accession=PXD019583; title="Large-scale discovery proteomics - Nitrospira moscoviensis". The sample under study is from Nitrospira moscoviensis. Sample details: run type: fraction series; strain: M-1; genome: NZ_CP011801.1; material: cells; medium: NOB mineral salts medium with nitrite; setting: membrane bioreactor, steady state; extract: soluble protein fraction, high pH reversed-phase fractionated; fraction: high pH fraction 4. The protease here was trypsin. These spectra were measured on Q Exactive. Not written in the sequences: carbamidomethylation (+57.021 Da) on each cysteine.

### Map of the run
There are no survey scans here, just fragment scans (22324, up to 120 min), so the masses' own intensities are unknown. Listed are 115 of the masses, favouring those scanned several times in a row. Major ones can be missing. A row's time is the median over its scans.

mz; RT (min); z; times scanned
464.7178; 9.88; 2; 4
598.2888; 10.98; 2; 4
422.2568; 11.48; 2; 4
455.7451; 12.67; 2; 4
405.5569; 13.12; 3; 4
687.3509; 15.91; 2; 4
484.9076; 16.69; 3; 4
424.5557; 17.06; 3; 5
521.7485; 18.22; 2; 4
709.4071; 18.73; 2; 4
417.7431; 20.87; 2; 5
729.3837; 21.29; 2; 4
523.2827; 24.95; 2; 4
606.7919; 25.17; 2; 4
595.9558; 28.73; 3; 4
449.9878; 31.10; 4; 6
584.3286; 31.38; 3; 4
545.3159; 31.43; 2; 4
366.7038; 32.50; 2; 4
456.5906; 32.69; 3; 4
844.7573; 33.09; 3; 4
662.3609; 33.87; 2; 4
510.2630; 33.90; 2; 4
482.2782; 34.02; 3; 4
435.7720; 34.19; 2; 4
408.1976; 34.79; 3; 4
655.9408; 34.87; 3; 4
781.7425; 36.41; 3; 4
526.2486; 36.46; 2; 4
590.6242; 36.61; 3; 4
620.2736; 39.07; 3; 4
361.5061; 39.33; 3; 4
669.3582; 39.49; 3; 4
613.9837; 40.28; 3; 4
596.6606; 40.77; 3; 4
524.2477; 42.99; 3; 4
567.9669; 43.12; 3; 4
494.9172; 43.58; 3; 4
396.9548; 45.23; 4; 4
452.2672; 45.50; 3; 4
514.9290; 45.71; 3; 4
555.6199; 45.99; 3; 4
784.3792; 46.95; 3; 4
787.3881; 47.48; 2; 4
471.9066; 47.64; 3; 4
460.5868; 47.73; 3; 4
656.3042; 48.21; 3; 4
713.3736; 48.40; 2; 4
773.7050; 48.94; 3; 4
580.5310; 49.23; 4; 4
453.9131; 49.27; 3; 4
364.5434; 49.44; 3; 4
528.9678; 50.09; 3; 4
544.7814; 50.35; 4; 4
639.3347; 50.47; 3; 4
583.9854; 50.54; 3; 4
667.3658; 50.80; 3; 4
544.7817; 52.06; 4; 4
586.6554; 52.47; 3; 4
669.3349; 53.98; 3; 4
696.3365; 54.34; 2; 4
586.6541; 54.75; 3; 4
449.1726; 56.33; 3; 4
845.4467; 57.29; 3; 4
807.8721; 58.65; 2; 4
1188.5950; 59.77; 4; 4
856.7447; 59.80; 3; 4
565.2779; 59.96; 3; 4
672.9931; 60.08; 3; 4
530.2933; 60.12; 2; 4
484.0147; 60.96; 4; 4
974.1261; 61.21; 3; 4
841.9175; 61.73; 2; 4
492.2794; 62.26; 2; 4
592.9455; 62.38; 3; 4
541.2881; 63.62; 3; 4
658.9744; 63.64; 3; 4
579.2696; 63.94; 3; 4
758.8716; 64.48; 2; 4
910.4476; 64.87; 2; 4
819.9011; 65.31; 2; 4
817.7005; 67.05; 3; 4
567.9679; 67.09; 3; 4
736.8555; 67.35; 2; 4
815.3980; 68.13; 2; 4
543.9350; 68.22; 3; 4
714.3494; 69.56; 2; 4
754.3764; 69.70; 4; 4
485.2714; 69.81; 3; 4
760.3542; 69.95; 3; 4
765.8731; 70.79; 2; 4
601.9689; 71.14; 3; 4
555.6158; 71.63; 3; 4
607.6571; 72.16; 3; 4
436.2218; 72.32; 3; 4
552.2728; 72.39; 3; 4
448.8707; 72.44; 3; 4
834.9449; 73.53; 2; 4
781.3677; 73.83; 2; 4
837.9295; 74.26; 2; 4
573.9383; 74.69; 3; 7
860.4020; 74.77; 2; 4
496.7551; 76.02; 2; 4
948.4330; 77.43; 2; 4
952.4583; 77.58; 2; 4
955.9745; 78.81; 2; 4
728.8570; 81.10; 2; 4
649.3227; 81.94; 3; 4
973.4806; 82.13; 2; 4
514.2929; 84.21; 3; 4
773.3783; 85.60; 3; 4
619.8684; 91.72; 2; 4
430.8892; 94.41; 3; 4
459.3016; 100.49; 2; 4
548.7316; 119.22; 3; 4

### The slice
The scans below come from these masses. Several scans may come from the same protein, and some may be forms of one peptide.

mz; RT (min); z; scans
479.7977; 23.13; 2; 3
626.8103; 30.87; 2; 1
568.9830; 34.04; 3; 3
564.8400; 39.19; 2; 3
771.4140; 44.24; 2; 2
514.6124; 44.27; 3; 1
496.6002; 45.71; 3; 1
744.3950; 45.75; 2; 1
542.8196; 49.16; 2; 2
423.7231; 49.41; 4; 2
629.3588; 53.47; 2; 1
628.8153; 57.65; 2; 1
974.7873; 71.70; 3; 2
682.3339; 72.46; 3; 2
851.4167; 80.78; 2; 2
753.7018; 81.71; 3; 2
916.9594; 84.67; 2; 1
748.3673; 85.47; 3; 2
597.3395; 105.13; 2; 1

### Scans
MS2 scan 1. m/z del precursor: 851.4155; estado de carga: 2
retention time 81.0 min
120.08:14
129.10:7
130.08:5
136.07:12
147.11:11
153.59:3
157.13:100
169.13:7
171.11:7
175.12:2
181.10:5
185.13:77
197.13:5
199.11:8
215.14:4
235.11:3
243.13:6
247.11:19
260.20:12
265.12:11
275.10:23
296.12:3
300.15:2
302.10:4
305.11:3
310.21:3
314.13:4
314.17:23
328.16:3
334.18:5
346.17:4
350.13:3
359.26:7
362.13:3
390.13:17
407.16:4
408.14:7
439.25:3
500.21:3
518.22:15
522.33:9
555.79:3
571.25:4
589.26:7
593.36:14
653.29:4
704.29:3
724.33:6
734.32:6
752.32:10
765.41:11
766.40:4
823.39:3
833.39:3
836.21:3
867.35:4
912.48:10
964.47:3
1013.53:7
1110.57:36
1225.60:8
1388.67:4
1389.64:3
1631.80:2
Peaks accounted for: 147.11 = y1 | 260.20 = y2 | 359.26 = y3 | 522.33 = y4 | 593.36 = y5 | 765.41 = y7 | 912.48 = y8 | 1013.53 = y9 | 1110.57 = y10 | 555.79 = y10^2 | 1225.60 = y11 | 1388.67 = y12 | 185.13 = b2 | 314.17 = b3 | 129.10 = y1-H2O | 130.08 = y1-NH3 | 157.13 = a2 | 171.11 = int(PT-CO) | 181.10 = int(PT-H2O) | 199.11 = int(PT) | 215.14 = int(IE-CO) | 235.11 = int(AY) | 243.13 = int(IE) | 296.12 = int(DPT-H2O) | 314.13 = int(DPT) | 328.16 = int(PTF-H2O) | 334.18 = int(AYV) | 346.17 = int(PTF) | 350.13 = int(DAY) | 390.13 = int(EYD-H2O) | 407.16 = int(GDAY) | 408.14 = int(EYD) | 518.22 = int(PTFGD) | 589.26 = int(PTFGDA) | 120.08 = immonium F | 136.07 = immonium Y
Interpretation: AIEYDPTFGDAYVLK (confidence 99%)
Source protein: Peptidase C14 caspase domain-containing protein (NITMOv2_3180, A0A0K2GFF4)

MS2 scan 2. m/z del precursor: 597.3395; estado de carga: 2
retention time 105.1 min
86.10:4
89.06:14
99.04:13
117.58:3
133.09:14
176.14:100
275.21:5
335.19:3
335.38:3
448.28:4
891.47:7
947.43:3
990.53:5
Peaks accounted for: 275.21 = y2 | 86.10 = immonium L/I
Interpretation: VLVLDTDYKK (confidence 30%)
Source protein: Beta-lactoglobulin (LGB, P02754, Bos taurus), a common contaminant, if the peptide is right

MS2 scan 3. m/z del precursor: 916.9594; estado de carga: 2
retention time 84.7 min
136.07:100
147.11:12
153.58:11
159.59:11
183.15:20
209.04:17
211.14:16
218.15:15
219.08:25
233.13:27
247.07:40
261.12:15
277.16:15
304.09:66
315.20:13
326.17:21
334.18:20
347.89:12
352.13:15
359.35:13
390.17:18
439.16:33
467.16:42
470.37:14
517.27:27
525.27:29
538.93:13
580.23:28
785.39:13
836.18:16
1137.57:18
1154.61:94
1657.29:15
Peaks accounted for: 147.11 = y1 | 218.15 = y2 | 517.27 = y5 | 1154.61 = y11 | 247.07 = b2 | 304.09 = b3 | 467.16 = b4 | 580.23 = b5 | 219.08 = a2 | 439.16 = a4 | 183.15 = int(PL-CO) | 211.14 = int(PL) | 352.13 = int(MGY) | 525.27 = int(PLDAQ) | 136.07 = immonium Y
Interpretation: DMGYLVPLDAQINNAAK (confidence 99%)
Source protein: Peptidase C14 caspase domain-containing protein (NITMOv2_3180, A0A0K2GFF4)

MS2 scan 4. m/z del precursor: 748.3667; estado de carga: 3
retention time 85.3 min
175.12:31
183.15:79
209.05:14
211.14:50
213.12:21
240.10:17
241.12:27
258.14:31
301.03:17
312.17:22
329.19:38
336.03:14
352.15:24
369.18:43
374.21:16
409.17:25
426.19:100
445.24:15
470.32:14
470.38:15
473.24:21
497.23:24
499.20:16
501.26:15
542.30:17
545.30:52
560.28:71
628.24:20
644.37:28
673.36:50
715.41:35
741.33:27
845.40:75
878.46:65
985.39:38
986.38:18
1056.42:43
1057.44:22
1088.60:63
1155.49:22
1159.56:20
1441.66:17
Peaks accounted for: 175.12 = y1 | 545.30 = y5 | 644.37 = y6 | 715.41 = y7 | 878.46 = y8 | 1088.60 = y10 | 499.20 = b4 | 628.24 = b5 | 741.33 = b6 | 985.39 = b8 | 1056.42 = b9 | 1155.49 = b10 | 352.15 = b3-H2O | 374.21 = int(PLY) | 445.24 = int(PLYA)
Interpretation: MTHEELEDAVPLYAVGALER (confidence 99%)
Source protein: Regulator of SigK (NITMOv2_2458, A0A0K2GD38)

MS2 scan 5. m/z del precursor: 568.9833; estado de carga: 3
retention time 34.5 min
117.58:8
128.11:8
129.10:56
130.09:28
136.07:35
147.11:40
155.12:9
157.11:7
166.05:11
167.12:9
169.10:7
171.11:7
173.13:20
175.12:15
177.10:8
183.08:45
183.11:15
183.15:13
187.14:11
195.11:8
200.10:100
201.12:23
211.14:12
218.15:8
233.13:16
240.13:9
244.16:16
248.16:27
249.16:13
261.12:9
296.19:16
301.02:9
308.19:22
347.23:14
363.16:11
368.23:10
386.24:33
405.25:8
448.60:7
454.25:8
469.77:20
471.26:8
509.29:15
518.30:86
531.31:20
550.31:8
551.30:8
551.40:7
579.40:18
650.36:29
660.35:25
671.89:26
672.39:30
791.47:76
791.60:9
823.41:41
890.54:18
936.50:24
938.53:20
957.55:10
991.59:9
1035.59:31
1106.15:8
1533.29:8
Peaks accounted for: 147.11 = y1 | 218.15 = y2 | 386.24 = y4 | 938.53 = y10 | 469.77 = y10^2 | 1035.59 = y11 | 518.30 = y11^2 | 671.89 = y14^2 | 200.10 = b2 | 363.16 = b3 | 660.35 = b13^2 | 129.10 = y1-H2O | 130.09 = y1-NH3 | 201.12 = y2-NH3 | 368.23 = y4-H2O | 249.16 = y5-NH3^2 | 183.08 = b2-NH3 | 167.12 = int(PP-CO) | 169.10 = int(PA) | 183.15 = int(PL-CO) | 195.11 = int(PP) | 211.14 = int(PL) | 233.13 = int(YP-CO) | 240.13 = int(PAA) | 261.12 = int(YP) | 308.19 = int(PPL) | 405.25 = int(PPLP) | 136.07 = immonium Y | 672.39 = y14^2 M+1
Interpretation: AQYPPLPPGAQAKPAAK (confidence 90%)
Source protein: Sec-independent protein translocase protein TatA (tatA, A0A0K2G6Z2)

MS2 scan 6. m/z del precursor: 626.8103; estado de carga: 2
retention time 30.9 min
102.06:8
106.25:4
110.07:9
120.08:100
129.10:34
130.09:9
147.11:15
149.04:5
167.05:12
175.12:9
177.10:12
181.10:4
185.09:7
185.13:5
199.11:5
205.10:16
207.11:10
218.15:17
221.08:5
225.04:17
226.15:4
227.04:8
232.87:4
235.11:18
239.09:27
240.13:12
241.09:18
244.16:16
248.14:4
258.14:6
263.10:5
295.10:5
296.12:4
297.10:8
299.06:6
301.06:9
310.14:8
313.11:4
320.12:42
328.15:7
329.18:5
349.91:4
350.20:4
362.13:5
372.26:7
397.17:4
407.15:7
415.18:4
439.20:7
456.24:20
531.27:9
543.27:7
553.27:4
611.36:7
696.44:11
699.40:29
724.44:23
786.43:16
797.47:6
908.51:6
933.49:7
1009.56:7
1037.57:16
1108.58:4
Peaks accounted for: 147.11 = y1 | 244.16 = y2 | 372.26 = y3 | 699.40 = y6 | 350.20 = y6^2 | 786.43 = y7 | 933.49 = y8 | 553.27 = y10^2 | 205.10 = b2 | 320.12 = b3 | 129.10 = y1-H2O | 130.09 = y1-NH3 | 226.15 = y2-H2O | 177.10 = a2 | 310.14 = int(PTE-H2O) | 328.15 = int(PTE) | 407.15 = int(GDFS) | 415.18 = int(SPTE) | 456.24 = int(PTEK) | 102.06 = immonium E | 120.08 = immonium F
Interpretation: FGDFSPTEKPK (confidence 99%)
Source protein: TonB protein (NITMOv2_3698, A0A0K2GGK2)

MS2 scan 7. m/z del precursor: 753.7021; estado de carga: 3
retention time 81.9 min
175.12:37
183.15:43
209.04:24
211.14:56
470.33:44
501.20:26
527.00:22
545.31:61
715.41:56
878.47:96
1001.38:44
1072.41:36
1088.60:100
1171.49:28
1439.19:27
Compared with scan 4, the neutral mass is about 16.01 Da heavier. Recurring here: scan 4's y1, y5, y7, y8 and y10. Shifted by that mass: that scan's b8 to 1001.38, b9 to 1072.41, b10 to 1171.49.
Peaks accounted for: 175.12 = y1 | 545.31 = y5 | 715.41 = y7 | 878.47 = y8 | 1088.60 = y10 | 1001.38 = b8 | 501.20 = b8^2 | 1072.41 = b9 | 1171.49 = b10 | 183.15 = int(PL-CO) | 211.14 = int(PL)
Interpretation: M(ox)THEELEDAVPLYAVGALER (confidence 90%)
Source protein: Regulator of SigK (NITMOv2_2458, A0A0K2GD38)

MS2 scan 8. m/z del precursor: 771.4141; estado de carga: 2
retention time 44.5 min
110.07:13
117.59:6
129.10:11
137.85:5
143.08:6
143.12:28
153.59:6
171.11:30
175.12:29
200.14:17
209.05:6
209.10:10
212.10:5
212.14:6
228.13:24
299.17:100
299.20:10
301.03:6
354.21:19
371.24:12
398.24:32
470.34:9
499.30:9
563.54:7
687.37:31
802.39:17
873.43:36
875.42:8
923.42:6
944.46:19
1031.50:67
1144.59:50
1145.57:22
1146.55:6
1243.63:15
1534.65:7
Peaks accounted for: 175.12 = y1 | 371.24 = y3 | 499.30 = y5 | 687.37 = y7 | 802.39 = y8 | 873.43 = y9 | 944.46 = y10 | 1031.50 = y11 | 1144.59 = y12 | 171.11 = b2 | 299.17 = b3 | 398.24 = b4 | 354.21 = y3-NH3 | 143.12 = a2 | 143.08 = int(AA) | 200.14 = int(VQ-CO) | 228.13 = int(VQ)
Interpretation: AVQVISAADTSGAPVR (confidence 99%)
Source protein: Peptidase C14 caspase domain-containing protein (NITMOv2_3180, A0A0K2GFF4)

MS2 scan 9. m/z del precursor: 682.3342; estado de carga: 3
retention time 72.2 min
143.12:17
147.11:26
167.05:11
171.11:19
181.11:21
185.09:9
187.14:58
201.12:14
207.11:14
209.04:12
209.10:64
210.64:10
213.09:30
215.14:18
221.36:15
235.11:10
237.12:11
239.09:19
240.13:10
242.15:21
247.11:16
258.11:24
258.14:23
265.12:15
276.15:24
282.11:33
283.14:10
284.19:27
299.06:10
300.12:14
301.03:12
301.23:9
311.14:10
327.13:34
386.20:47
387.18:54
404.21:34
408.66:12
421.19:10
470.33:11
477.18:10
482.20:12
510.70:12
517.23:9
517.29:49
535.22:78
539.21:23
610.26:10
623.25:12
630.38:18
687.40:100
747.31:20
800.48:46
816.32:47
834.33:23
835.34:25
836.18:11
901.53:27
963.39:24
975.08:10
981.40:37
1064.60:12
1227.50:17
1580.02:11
Peaks accounted for: 147.11 = y1 | 276.15 = y2 | 404.21 = y3 | 517.29 = y4 | 630.38 = y5 | 687.40 = y6 | 800.48 = y7 | 901.53 = y8 | 1064.60 = y9 | 209.10 = b2 | 421.19 = b4 | 535.22 = b5 | 747.31 = b7 | 834.33 = b8 | 981.40 = b9 | 623.25 = b11^2 | 258.14 = y2-H2O | 386.20 = y3-H2O | 387.18 = y3-NH3 | 816.32 = b8-H2O | 408.66 = b8-H2O^2 | 963.39 = b9-H2O | 482.20 = b9-H2O^2 | 1227.50 = b11-H2O | 181.11 = a2 | 143.12 = int(LG-CO) | 171.11 = int(LG) | 185.09 = int(PD-CO) | 187.14 = int(TL-CO) | 207.11 = int(SF-CO) | 213.09 = int(PD) | 215.14 = int(TL) | 235.11 = int(SF) | 237.12 = int(YT-CO) | 242.15 = int(IQ) | 247.11 = int(YT-H2O) | 258.11 = int(QE) | 265.12 = int(YT) | 282.11 = int(PDS-H2O) | 284.19 = int(LGL) | 300.12 = int(PDS) | 327.13 = int(PDN) | 539.21 = int(PDNPD) | 835.34 = b8 M+1
Interpretation: HAPDNPDSFYTLGLIQEK (confidence 99%)
Source protein: Peptidase C14 caspase domain-containing protein (NITMOv2_3180, A0A0K2GFF4)

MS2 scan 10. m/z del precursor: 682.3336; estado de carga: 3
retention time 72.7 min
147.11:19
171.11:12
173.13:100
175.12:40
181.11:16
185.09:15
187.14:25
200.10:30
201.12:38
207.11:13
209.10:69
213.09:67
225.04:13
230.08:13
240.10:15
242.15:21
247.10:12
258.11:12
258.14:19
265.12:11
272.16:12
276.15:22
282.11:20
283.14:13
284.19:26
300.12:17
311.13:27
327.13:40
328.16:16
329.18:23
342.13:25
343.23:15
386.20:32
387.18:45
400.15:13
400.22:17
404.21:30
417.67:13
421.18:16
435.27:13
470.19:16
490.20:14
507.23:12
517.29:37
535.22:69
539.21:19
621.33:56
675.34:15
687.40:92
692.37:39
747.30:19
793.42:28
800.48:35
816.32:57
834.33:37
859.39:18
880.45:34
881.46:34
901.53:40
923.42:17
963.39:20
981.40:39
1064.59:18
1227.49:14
Same precursor as scan 9 and at about the same time. Shared peaks include scan 9's y1, y2, y3, y4, y6, y7, y8 and y9.
Peaks accounted for: 147.11 = y1 | 276.15 = y2 | 404.21 = y3 | 517.29 = y4 | 687.40 = y6 | 800.48 = y7 | 901.53 = y8 | 1064.59 = y9 | 209.10 = b2 | 421.18 = b4 | 535.22 = b5 | 747.30 = b7 | 834.33 = b8 | 417.67 = b8^2 | 981.40 = b9 | 258.14 = y2-H2O | 386.20 = y3-H2O | 387.18 = y3-NH3 | 816.32 = b8-H2O | 963.39 = b9-H2O | 1227.49 = b11-H2O | 181.11 = a2 | 507.23 = a5 | 171.11 = int(LG) | 185.09 = int(PD-CO) | 213.09 = int(PD) | 240.10 = int(QE-H2O) | 242.15 = int(IQ) | 247.10 = int(YT-H2O) | 258.11 = int(QE) | 265.12 = int(YT) | 272.16 = int(TLG) | 282.11 = int(PDS-H2O) | 284.19 = int(LGL) | 300.12 = int(PDS) | 327.13 = int(PDN) | 539.21 = int(PDNPD)
Interpretation: HAPDNPDSFYTLGLIQEK (confidence 99%)
Source protein: Peptidase C14 caspase domain-containing protein (NITMOv2_3180, A0A0K2GFF4)

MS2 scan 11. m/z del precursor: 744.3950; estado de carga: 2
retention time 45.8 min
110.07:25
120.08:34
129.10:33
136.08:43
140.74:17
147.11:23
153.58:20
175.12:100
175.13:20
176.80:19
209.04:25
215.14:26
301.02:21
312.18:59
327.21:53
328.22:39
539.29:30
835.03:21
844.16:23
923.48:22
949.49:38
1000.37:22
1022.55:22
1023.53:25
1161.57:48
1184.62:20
Peaks accounted for: 175.12 = y1 | 949.49 = y8 | 1161.57 = y10 | 327.21 = b3 | 539.29 = b5 | 923.48 = b9 | 1022.55 = b10 | 136.08 = immonium Y
Interpretation: LGRPDEALAVYQR (confidence 90%)
Source protein: HEAT repeat domain-containing protein (NITMOv2_1181, A0A0K2GAI1)

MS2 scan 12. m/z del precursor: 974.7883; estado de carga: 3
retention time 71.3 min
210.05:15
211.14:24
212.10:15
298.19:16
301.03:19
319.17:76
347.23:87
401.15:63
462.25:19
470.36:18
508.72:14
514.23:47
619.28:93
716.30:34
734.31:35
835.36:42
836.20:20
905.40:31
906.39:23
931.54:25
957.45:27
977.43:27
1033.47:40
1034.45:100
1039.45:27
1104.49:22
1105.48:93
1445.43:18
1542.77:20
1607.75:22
Peaks accounted for: no ion series assigned
Interpretation: unidentified

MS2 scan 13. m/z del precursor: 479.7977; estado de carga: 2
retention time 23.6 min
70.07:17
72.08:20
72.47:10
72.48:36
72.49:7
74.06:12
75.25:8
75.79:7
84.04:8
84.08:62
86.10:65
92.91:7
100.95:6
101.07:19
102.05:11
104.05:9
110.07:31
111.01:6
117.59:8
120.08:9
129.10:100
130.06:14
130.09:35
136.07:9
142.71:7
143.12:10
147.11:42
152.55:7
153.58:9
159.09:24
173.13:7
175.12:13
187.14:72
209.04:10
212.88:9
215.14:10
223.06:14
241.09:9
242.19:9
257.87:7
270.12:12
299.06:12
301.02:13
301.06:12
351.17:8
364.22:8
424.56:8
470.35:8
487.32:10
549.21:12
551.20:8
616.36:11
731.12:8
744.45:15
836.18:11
Peaks accounted for: 147.11 = y1 | 487.32 = y4 | 616.36 = y5 | 744.45 = y6 | 215.14 = b2 | 129.10 = y1-H2O | 130.09 = y1-NH3 | 242.19 = y2-H2O | 364.22 = y6-NH3^2 | 74.06 = a1 | 187.14 = a2 | 84.04 = immonium E-H2O | 84.08 = immonium K-NH3 | 86.10 = immonium L/I | 102.05 = immonium E
Interpretation: TLKELNLK (confidence 98%)
Source protein: Uncharacterized protein (NITMOv2_0954, A0A0K2G8V4)

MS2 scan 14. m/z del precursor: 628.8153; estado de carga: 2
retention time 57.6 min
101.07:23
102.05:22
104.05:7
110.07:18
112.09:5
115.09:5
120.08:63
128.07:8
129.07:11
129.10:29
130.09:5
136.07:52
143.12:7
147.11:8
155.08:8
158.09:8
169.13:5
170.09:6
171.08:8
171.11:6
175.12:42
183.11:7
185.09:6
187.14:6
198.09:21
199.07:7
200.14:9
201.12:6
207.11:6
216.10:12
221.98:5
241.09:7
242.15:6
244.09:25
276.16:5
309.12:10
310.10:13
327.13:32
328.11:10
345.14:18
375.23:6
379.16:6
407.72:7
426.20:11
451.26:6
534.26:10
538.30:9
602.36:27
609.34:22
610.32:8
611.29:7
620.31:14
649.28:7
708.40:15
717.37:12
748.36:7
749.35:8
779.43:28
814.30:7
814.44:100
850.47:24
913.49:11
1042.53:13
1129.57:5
Peaks accounted for: 175.12 = y1 | 451.26 = y3 | 538.30 = y4 | 609.34 = y5 | 708.40 = y6 | 779.43 = y7 | 850.47 = y8 | 129.07 = b2 | 244.09 = b3 | 158.09 = y1-NH3 | 101.07 = a2 | 216.10 = a3 | 242.15 = int(AAV) | 112.09 = immonium R-NH3 | 136.07 = immonium Y
Interpretation: AGDYAAVASLYR (confidence 99%)
Source protein: HEAT repeat domain-containing protein (NITMOv2_1181, A0A0K2GAI1)

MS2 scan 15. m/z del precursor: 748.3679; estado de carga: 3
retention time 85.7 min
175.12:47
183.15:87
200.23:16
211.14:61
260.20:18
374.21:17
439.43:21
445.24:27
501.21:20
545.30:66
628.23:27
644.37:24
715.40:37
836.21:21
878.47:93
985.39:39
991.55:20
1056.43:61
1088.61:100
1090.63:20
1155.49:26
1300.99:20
Same precursor as scan 4 and at about the same time. The peaks in common include scan 4's b9, b10, y1, y5, y6, y7, y8 and y10.
Peaks accounted for: 175.12 = y1 | 545.30 = y5 | 644.37 = y6 | 715.40 = y7 | 878.47 = y8 | 991.55 = y9 | 1088.61 = y10 | 628.23 = b5 | 985.39 = b8 | 1056.43 = b9 | 1155.49 = b10 | 183.15 = int(PL-CO) | 211.14 = int(PL) | 374.21 = int(PLY) | 445.24 = int(PLYA)
Interpretation: MTHEELEDAVPLYAVGALER (confidence 99%)
Source protein: Regulator of SigK (NITMOv2_2458, A0A0K2GD38)

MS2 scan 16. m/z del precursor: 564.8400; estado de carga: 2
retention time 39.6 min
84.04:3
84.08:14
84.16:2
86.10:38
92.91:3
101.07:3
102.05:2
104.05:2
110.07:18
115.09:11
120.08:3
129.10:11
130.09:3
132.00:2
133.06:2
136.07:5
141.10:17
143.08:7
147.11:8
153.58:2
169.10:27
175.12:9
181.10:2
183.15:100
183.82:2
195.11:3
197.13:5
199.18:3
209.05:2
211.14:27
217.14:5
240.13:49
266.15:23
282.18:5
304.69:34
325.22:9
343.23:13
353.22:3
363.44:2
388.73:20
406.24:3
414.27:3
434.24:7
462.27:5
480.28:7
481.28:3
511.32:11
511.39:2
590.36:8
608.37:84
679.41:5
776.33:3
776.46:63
Peaks accounted for: 147.11 = y1 | 343.23 = y3 | 414.27 = y4 | 511.32 = y5 | 608.37 = y6 | 304.69 = y6^2 | 679.41 = y7 | 776.46 = y8 | 388.73 = y8^2 | 143.08 = b2 | 240.13 = b3 | 353.22 = b4 | 129.10 = y1-H2O | 130.09 = y1-NH3 | 325.22 = y3-H2O | 115.09 = a2 | 141.10 = int(AP-CO) | 169.10 = int(AP) | 183.15 = int(PI-CO) | 195.11 = int(PP) | 197.13 = int(PV) | 211.14 = int(PI) | 266.15 = int(PAP) | 282.18 = int(API) | 434.24 = int(PAPPA) | 462.27 = int(PPAPV) | 84.08 = immonium K-NH3 | 86.10 = immonium L/I
Interpretation: AAPIPAPPAPVK (confidence 99%)
Source protein: TonB protein (NITMOv2_3698, A0A0K2GGK2)

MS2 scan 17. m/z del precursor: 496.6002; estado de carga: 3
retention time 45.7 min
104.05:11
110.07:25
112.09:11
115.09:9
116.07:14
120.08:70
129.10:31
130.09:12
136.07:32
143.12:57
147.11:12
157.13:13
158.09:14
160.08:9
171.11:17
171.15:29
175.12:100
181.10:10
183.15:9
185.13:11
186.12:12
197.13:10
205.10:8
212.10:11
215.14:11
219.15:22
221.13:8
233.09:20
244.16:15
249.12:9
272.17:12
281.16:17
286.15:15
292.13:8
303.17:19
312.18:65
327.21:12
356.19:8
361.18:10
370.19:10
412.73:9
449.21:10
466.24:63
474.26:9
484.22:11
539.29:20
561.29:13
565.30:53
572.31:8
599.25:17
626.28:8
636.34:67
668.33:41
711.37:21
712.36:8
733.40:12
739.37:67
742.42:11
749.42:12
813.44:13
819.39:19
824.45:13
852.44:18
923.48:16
Same neutral mass as scan 11, in a different charge state and at about the same time. The peaks in common include that scan's b3, b5, b9 and y1.
Peaks accounted for: 175.12 = y1 | 303.17 = y2 | 466.24 = y3 | 565.30 = y4 | 636.34 = y5 | 749.42 = y6 | 171.11 = b2 | 327.21 = b3 | 539.29 = b5 | 668.33 = b6 | 739.37 = b7 | 370.19 = b7^2 | 852.44 = b8 | 923.48 = b9 | 158.09 = y1-NH3 | 286.15 = y2-NH3 | 449.21 = y3-NH3 | 361.18 = b7-H2O^2 | 143.12 = a2 | 711.37 = a7 | 157.13 = int(AL-CO) | 185.13 = int(AL) | 292.13 = int(YQ) | 112.09 = immonium R-NH3 | 136.07 = immonium Y
Interpretation: LGRPDEALAVYQR (confidence 99%)
Source protein: HEAT repeat domain-containing protein (NITMOv2_1181, A0A0K2GAI1)

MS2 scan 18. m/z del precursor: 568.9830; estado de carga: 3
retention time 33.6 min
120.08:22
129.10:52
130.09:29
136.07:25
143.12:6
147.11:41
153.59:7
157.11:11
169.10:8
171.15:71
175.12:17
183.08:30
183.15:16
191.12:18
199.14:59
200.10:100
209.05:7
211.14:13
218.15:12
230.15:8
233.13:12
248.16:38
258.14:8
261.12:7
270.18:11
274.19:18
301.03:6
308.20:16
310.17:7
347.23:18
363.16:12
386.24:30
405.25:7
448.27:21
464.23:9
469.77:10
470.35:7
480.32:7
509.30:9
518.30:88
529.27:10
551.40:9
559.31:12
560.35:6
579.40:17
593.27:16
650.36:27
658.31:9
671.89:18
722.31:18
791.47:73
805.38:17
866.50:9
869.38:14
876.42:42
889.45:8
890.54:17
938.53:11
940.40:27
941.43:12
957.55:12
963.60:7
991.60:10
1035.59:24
The same precursor as scan 5. Shared peaks include that scan's y1, y2, y4, y10, y10^2, y11, y11^2 and y14^2.
Peaks accounted for: 147.11 = y1 | 218.15 = y2 | 386.24 = y4 | 938.53 = y10 | 469.77 = y10^2 | 1035.59 = y11 | 518.30 = y11^2 | 671.89 = y14^2 | 448.27 = y14^3 | 200.10 = b2 | 363.16 = b3 | 129.10 = y1-H2O | 130.09 = y1-NH3 | 183.08 = b2-NH3 | 308.20 = int(PPL) | 405.25 = int(PPLP) | 136.07 = immonium Y
Interpretation: AQYPPLPPGAQAKPAAK (confidence 90%)
Source protein: Sec-independent protein translocase protein TatA (tatA, A0A0K2G6Z2)
Probable co-eluting peptide: VVAFEEAM(ox)AR (2+, m/z 569.78): 175.12 = y1 | 199.14 = b2 | 270.18 = b3 | 593.27 = y5 | 722.31 = y6 | 869.38 = y7

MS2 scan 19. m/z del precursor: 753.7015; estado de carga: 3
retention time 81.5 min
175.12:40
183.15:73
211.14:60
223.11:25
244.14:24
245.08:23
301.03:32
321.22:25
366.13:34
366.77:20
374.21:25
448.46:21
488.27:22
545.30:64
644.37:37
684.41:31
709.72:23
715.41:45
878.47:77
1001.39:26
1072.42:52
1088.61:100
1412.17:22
The same precursor as scan 7 and at about the same time. The peaks in common include that scan's b8, b9, y1, y5, y7, y8 and y10.
Peaks accounted for: 175.12 = y1 | 545.30 = y5 | 644.37 = y6 | 715.41 = y7 | 878.47 = y8 | 1088.61 = y10 | 1001.39 = b8 | 1072.42 = b9 | 183.15 = int(PL-CO) | 211.14 = int(PL) | 245.08 = int(ED) | 374.21 = int(PLY)
Interpretation: M(ox)THEELEDAVPLYAVGALER (confidence 90%)
Source protein: Regulator of SigK (NITMOv2_2458, A0A0K2GD38)

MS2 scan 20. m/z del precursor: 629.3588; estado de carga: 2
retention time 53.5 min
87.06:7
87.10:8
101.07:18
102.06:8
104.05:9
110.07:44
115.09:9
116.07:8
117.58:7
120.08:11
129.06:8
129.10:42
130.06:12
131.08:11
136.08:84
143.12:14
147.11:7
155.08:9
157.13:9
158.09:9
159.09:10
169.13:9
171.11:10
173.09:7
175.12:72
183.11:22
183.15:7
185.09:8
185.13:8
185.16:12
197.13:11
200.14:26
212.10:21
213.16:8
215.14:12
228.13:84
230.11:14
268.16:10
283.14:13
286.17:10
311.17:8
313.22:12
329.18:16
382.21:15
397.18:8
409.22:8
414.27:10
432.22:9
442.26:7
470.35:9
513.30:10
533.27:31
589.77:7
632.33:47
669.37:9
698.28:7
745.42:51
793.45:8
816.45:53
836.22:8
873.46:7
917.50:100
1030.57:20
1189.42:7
Peaks accounted for: 175.12 = y1 | 432.22 = y3 | 533.27 = y4 | 632.33 = y5 | 745.42 = y6 | 816.45 = y7 | 917.50 = y8 | 1030.57 = y9 | 129.06 = b2 | 228.13 = b3 | 442.26 = b5 | 513.30 = b6 | 158.09 = y1-NH3 | 101.07 = a2 | 200.14 = a3 | 414.27 = a5 | 155.08 = int(TA-H2O) | 157.13 = int(AI-CO) | 173.09 = int(TA) | 185.13 = int(AI) | 185.16 = int(VI-CO) | 197.13 = int(IT-H2O) | 212.10 = int(TQ-H2O) | 213.16 = int(VI) | 215.14 = int(IT) | 230.11 = int(TQ) | 268.16 = int(ITA-H2O) | 286.17 = int(ITA) | 311.17 = int(VTQ-H2O) | 329.18 = int(VTQ) | 102.06 = immonium E
Interpretation: AGVITAIVTQER (confidence 99%)
Source protein: 3-deoxy-D-manno-octulosonate 8-phosphate phosphatase KdsC (kdsC, A0A0K2GFY2)

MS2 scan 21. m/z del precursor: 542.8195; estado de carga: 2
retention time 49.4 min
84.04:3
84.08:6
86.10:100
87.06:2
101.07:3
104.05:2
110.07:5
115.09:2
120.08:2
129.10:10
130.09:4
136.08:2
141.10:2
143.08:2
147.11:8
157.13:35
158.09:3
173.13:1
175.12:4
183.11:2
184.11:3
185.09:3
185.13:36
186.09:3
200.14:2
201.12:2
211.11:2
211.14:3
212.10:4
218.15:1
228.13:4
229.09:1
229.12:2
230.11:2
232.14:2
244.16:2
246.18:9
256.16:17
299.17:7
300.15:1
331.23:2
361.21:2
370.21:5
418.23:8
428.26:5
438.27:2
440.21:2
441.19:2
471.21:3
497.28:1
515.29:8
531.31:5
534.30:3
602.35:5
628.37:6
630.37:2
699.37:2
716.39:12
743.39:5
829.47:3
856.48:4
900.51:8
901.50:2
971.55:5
Peaks accounted for: 147.11 = y1 | 246.18 = y2 | 361.21 = y3 | 418.23 = y4 | 531.31 = y5 | 602.35 = y6 | 716.39 = y7 | 829.47 = y8 | 900.51 = y9 | 971.55 = y10 | 185.13 = b2 | 256.16 = b3 | 129.10 = y1-H2O | 130.09 = y1-NH3 | 699.37 = y7-NH3 | 157.13 = a2 | 115.09 = int(AA-CO) | 143.08 = int(AA) | 158.09 = int(NA-CO) | 186.09 = int(NA) | 200.14 = int(IN-CO) | 228.13 = int(IN) | 299.17 = int(AIN) | 370.21 = int(AAIN) | 84.08 = immonium K-NH3 | 86.10 = immonium L/I | 87.06 = immonium N
Interpretation: IAAINALGDVK (confidence 99%)
Source protein: HEAT repeat domain-containing protein (NITMOv2_1181, A0A0K2GAI1)

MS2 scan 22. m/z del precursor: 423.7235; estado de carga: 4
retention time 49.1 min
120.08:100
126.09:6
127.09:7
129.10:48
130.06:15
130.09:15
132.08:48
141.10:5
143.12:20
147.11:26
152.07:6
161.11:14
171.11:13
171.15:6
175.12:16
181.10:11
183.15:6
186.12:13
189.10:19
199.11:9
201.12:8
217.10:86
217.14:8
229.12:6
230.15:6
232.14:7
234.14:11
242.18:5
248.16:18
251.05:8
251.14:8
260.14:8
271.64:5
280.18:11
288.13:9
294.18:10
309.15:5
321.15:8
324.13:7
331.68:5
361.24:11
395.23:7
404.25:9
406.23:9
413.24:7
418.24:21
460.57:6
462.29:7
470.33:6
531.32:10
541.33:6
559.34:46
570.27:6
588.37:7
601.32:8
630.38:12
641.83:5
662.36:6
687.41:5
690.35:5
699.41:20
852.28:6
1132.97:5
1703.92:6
Peaks accounted for: 175.12 = y1 | 418.24 = y3 | 531.32 = y4 | 662.36 = y5 | 331.68 = y5^2 | 641.83 = y10^2 | 690.35 = y11^2 | 460.57 = y11^3 | 186.12 = a2 | 120.08 = immonium F
Interpretation: NVVPKETFDMIKDR (confidence 90%)
Source protein: Uncharacterized protein (NITMOv2_0954, A0A0K2G8V4)

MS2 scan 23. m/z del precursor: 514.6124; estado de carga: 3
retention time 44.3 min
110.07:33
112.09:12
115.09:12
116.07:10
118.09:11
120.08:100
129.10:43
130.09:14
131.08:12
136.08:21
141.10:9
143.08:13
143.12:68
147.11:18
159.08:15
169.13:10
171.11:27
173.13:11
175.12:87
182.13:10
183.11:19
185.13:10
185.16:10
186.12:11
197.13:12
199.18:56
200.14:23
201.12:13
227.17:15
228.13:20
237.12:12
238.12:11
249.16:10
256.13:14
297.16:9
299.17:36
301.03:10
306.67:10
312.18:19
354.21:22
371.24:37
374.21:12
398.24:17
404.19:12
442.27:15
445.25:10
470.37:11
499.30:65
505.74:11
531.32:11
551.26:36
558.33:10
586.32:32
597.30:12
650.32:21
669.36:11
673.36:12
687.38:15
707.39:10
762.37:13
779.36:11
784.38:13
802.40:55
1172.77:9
The same neutral mass as scan 8, in a different charge state and at about the same time. Shared peaks include that scan's b2, b3, b4, y1, y3, y5, y7 and y8.
Peaks accounted for: 175.12 = y1 | 371.24 = y3 | 186.12 = y3^2 | 442.27 = y4 | 499.30 = y5 | 586.32 = y6 | 687.38 = y7 | 802.40 = y8 | 171.11 = b2 | 299.17 = b3 | 398.24 = b4 | 354.21 = y3-NH3 | 669.36 = y7-H2O | 784.38 = y8-H2O | 143.12 = a2 | 112.09 = immonium R-NH3
Interpretation: AVQVISAADTSGAPVR (confidence 99%)
Source protein: Peptidase C14 caspase domain-containing protein (NITMOv2_3180, A0A0K2GFF4)
Probable co-eluting peptide: KGQEATFEVFNDR (3+, m/z 514.25): 404.19 = y3 | 551.26 = y4 | 650.32 = y5 | 779.36 = y6

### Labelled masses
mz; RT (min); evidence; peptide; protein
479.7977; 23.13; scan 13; TLKELNLK; Uncharacterized protein (A0A0K2G8V4)
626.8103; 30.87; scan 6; FGDFSPTEKPK; TonB protein (A0A0K2GGK2)
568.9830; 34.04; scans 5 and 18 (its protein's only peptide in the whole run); AQYPPLPPGAQAKPAAK; tatA (rests on one peptide)
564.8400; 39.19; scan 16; AAPIPAPPAPVK; TonB protein (A0A0K2GGK2)
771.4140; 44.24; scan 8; AVQVISAADTSGAPVR; Peptidase C14 caspase domain-containing protein (A0A0K2GFF4)
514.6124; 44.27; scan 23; AVQVISAADTSGAPVR; Peptidase C14 caspase domain-containing protein (A0A0K2GFF4)
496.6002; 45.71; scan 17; LGRPDEALAVYQR; HEAT repeat domain-containing protein (A0A0K2GAI1)
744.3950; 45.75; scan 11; LGRPDEALAVYQR; HEAT repeat domain-containing protein (A0A0K2GAI1)
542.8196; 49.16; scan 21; IAAINALGDVK; HEAT repeat domain-containing protein (A0A0K2GAI1)
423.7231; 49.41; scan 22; NVVPKETFDMIKDR; Uncharacterized protein (A0A0K2G8V4)
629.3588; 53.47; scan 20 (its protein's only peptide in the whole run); AGVITAIVTQER; kdsC (rests on one peptide)
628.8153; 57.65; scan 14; AGDYAAVASLYR; HEAT repeat domain-containing protein (A0A0K2GAI1)
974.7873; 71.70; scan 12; unknown; -
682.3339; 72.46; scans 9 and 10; HAPDNPDSFYTLGLIQEK; Peptidase C14 caspase domain-containing protein (A0A0K2GFF4)
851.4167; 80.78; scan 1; AIEYDPTFGDAYVLK; Peptidase C14 caspase domain-containing protein (A0A0K2GFF4)
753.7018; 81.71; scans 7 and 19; M(ox)THEELEDAVPLYAVGALER; Regulator of SigK (A0A0K2GD38)
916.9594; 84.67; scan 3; DMGYLVPLDAQINNAAK; Peptidase C14 caspase domain-containing protein (A0A0K2GFF4)
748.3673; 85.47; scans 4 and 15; MTHEELEDAVPLYAVGALER; Regulator of SigK (A0A0K2GD38)
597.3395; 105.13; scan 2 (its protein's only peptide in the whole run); VLVLDTDYKK (only a guess); LGB of Bos taurus, a contaminant, if the peptide is right (rests on one peptide)

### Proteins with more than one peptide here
- Scans 1, 3, 8, 9, 10 and 23: 4 peptides of Peptidase C14 caspase domain-containing protein (NITMOv2_3180, A0A0K2GFF4). These scans cover residues 129-145, 199-214, 328-342 and 366-383 of its 457 residues.
- Scans 6 and 16: 2 peptides of TonB protein (NITMOv2_3698, A0A0K2GGK2). These scans cover residues 93-104 and 154-164 of its 350 residues.
- Scans 11, 14, 17 and 21: 3 peptides of HEAT repeat domain-containing protein (NITMOv2_1181, A0A0K2GAI1). These scans cover residues 42-53, 76-88 and 184-194 of its 453 residues.
- Scans 13 and 22: 2 peptides of Uncharacterized protein (NITMOv2_0954, A0A0K2G8V4). These scans cover residues 55-62 and 211-224 of its 229 residues.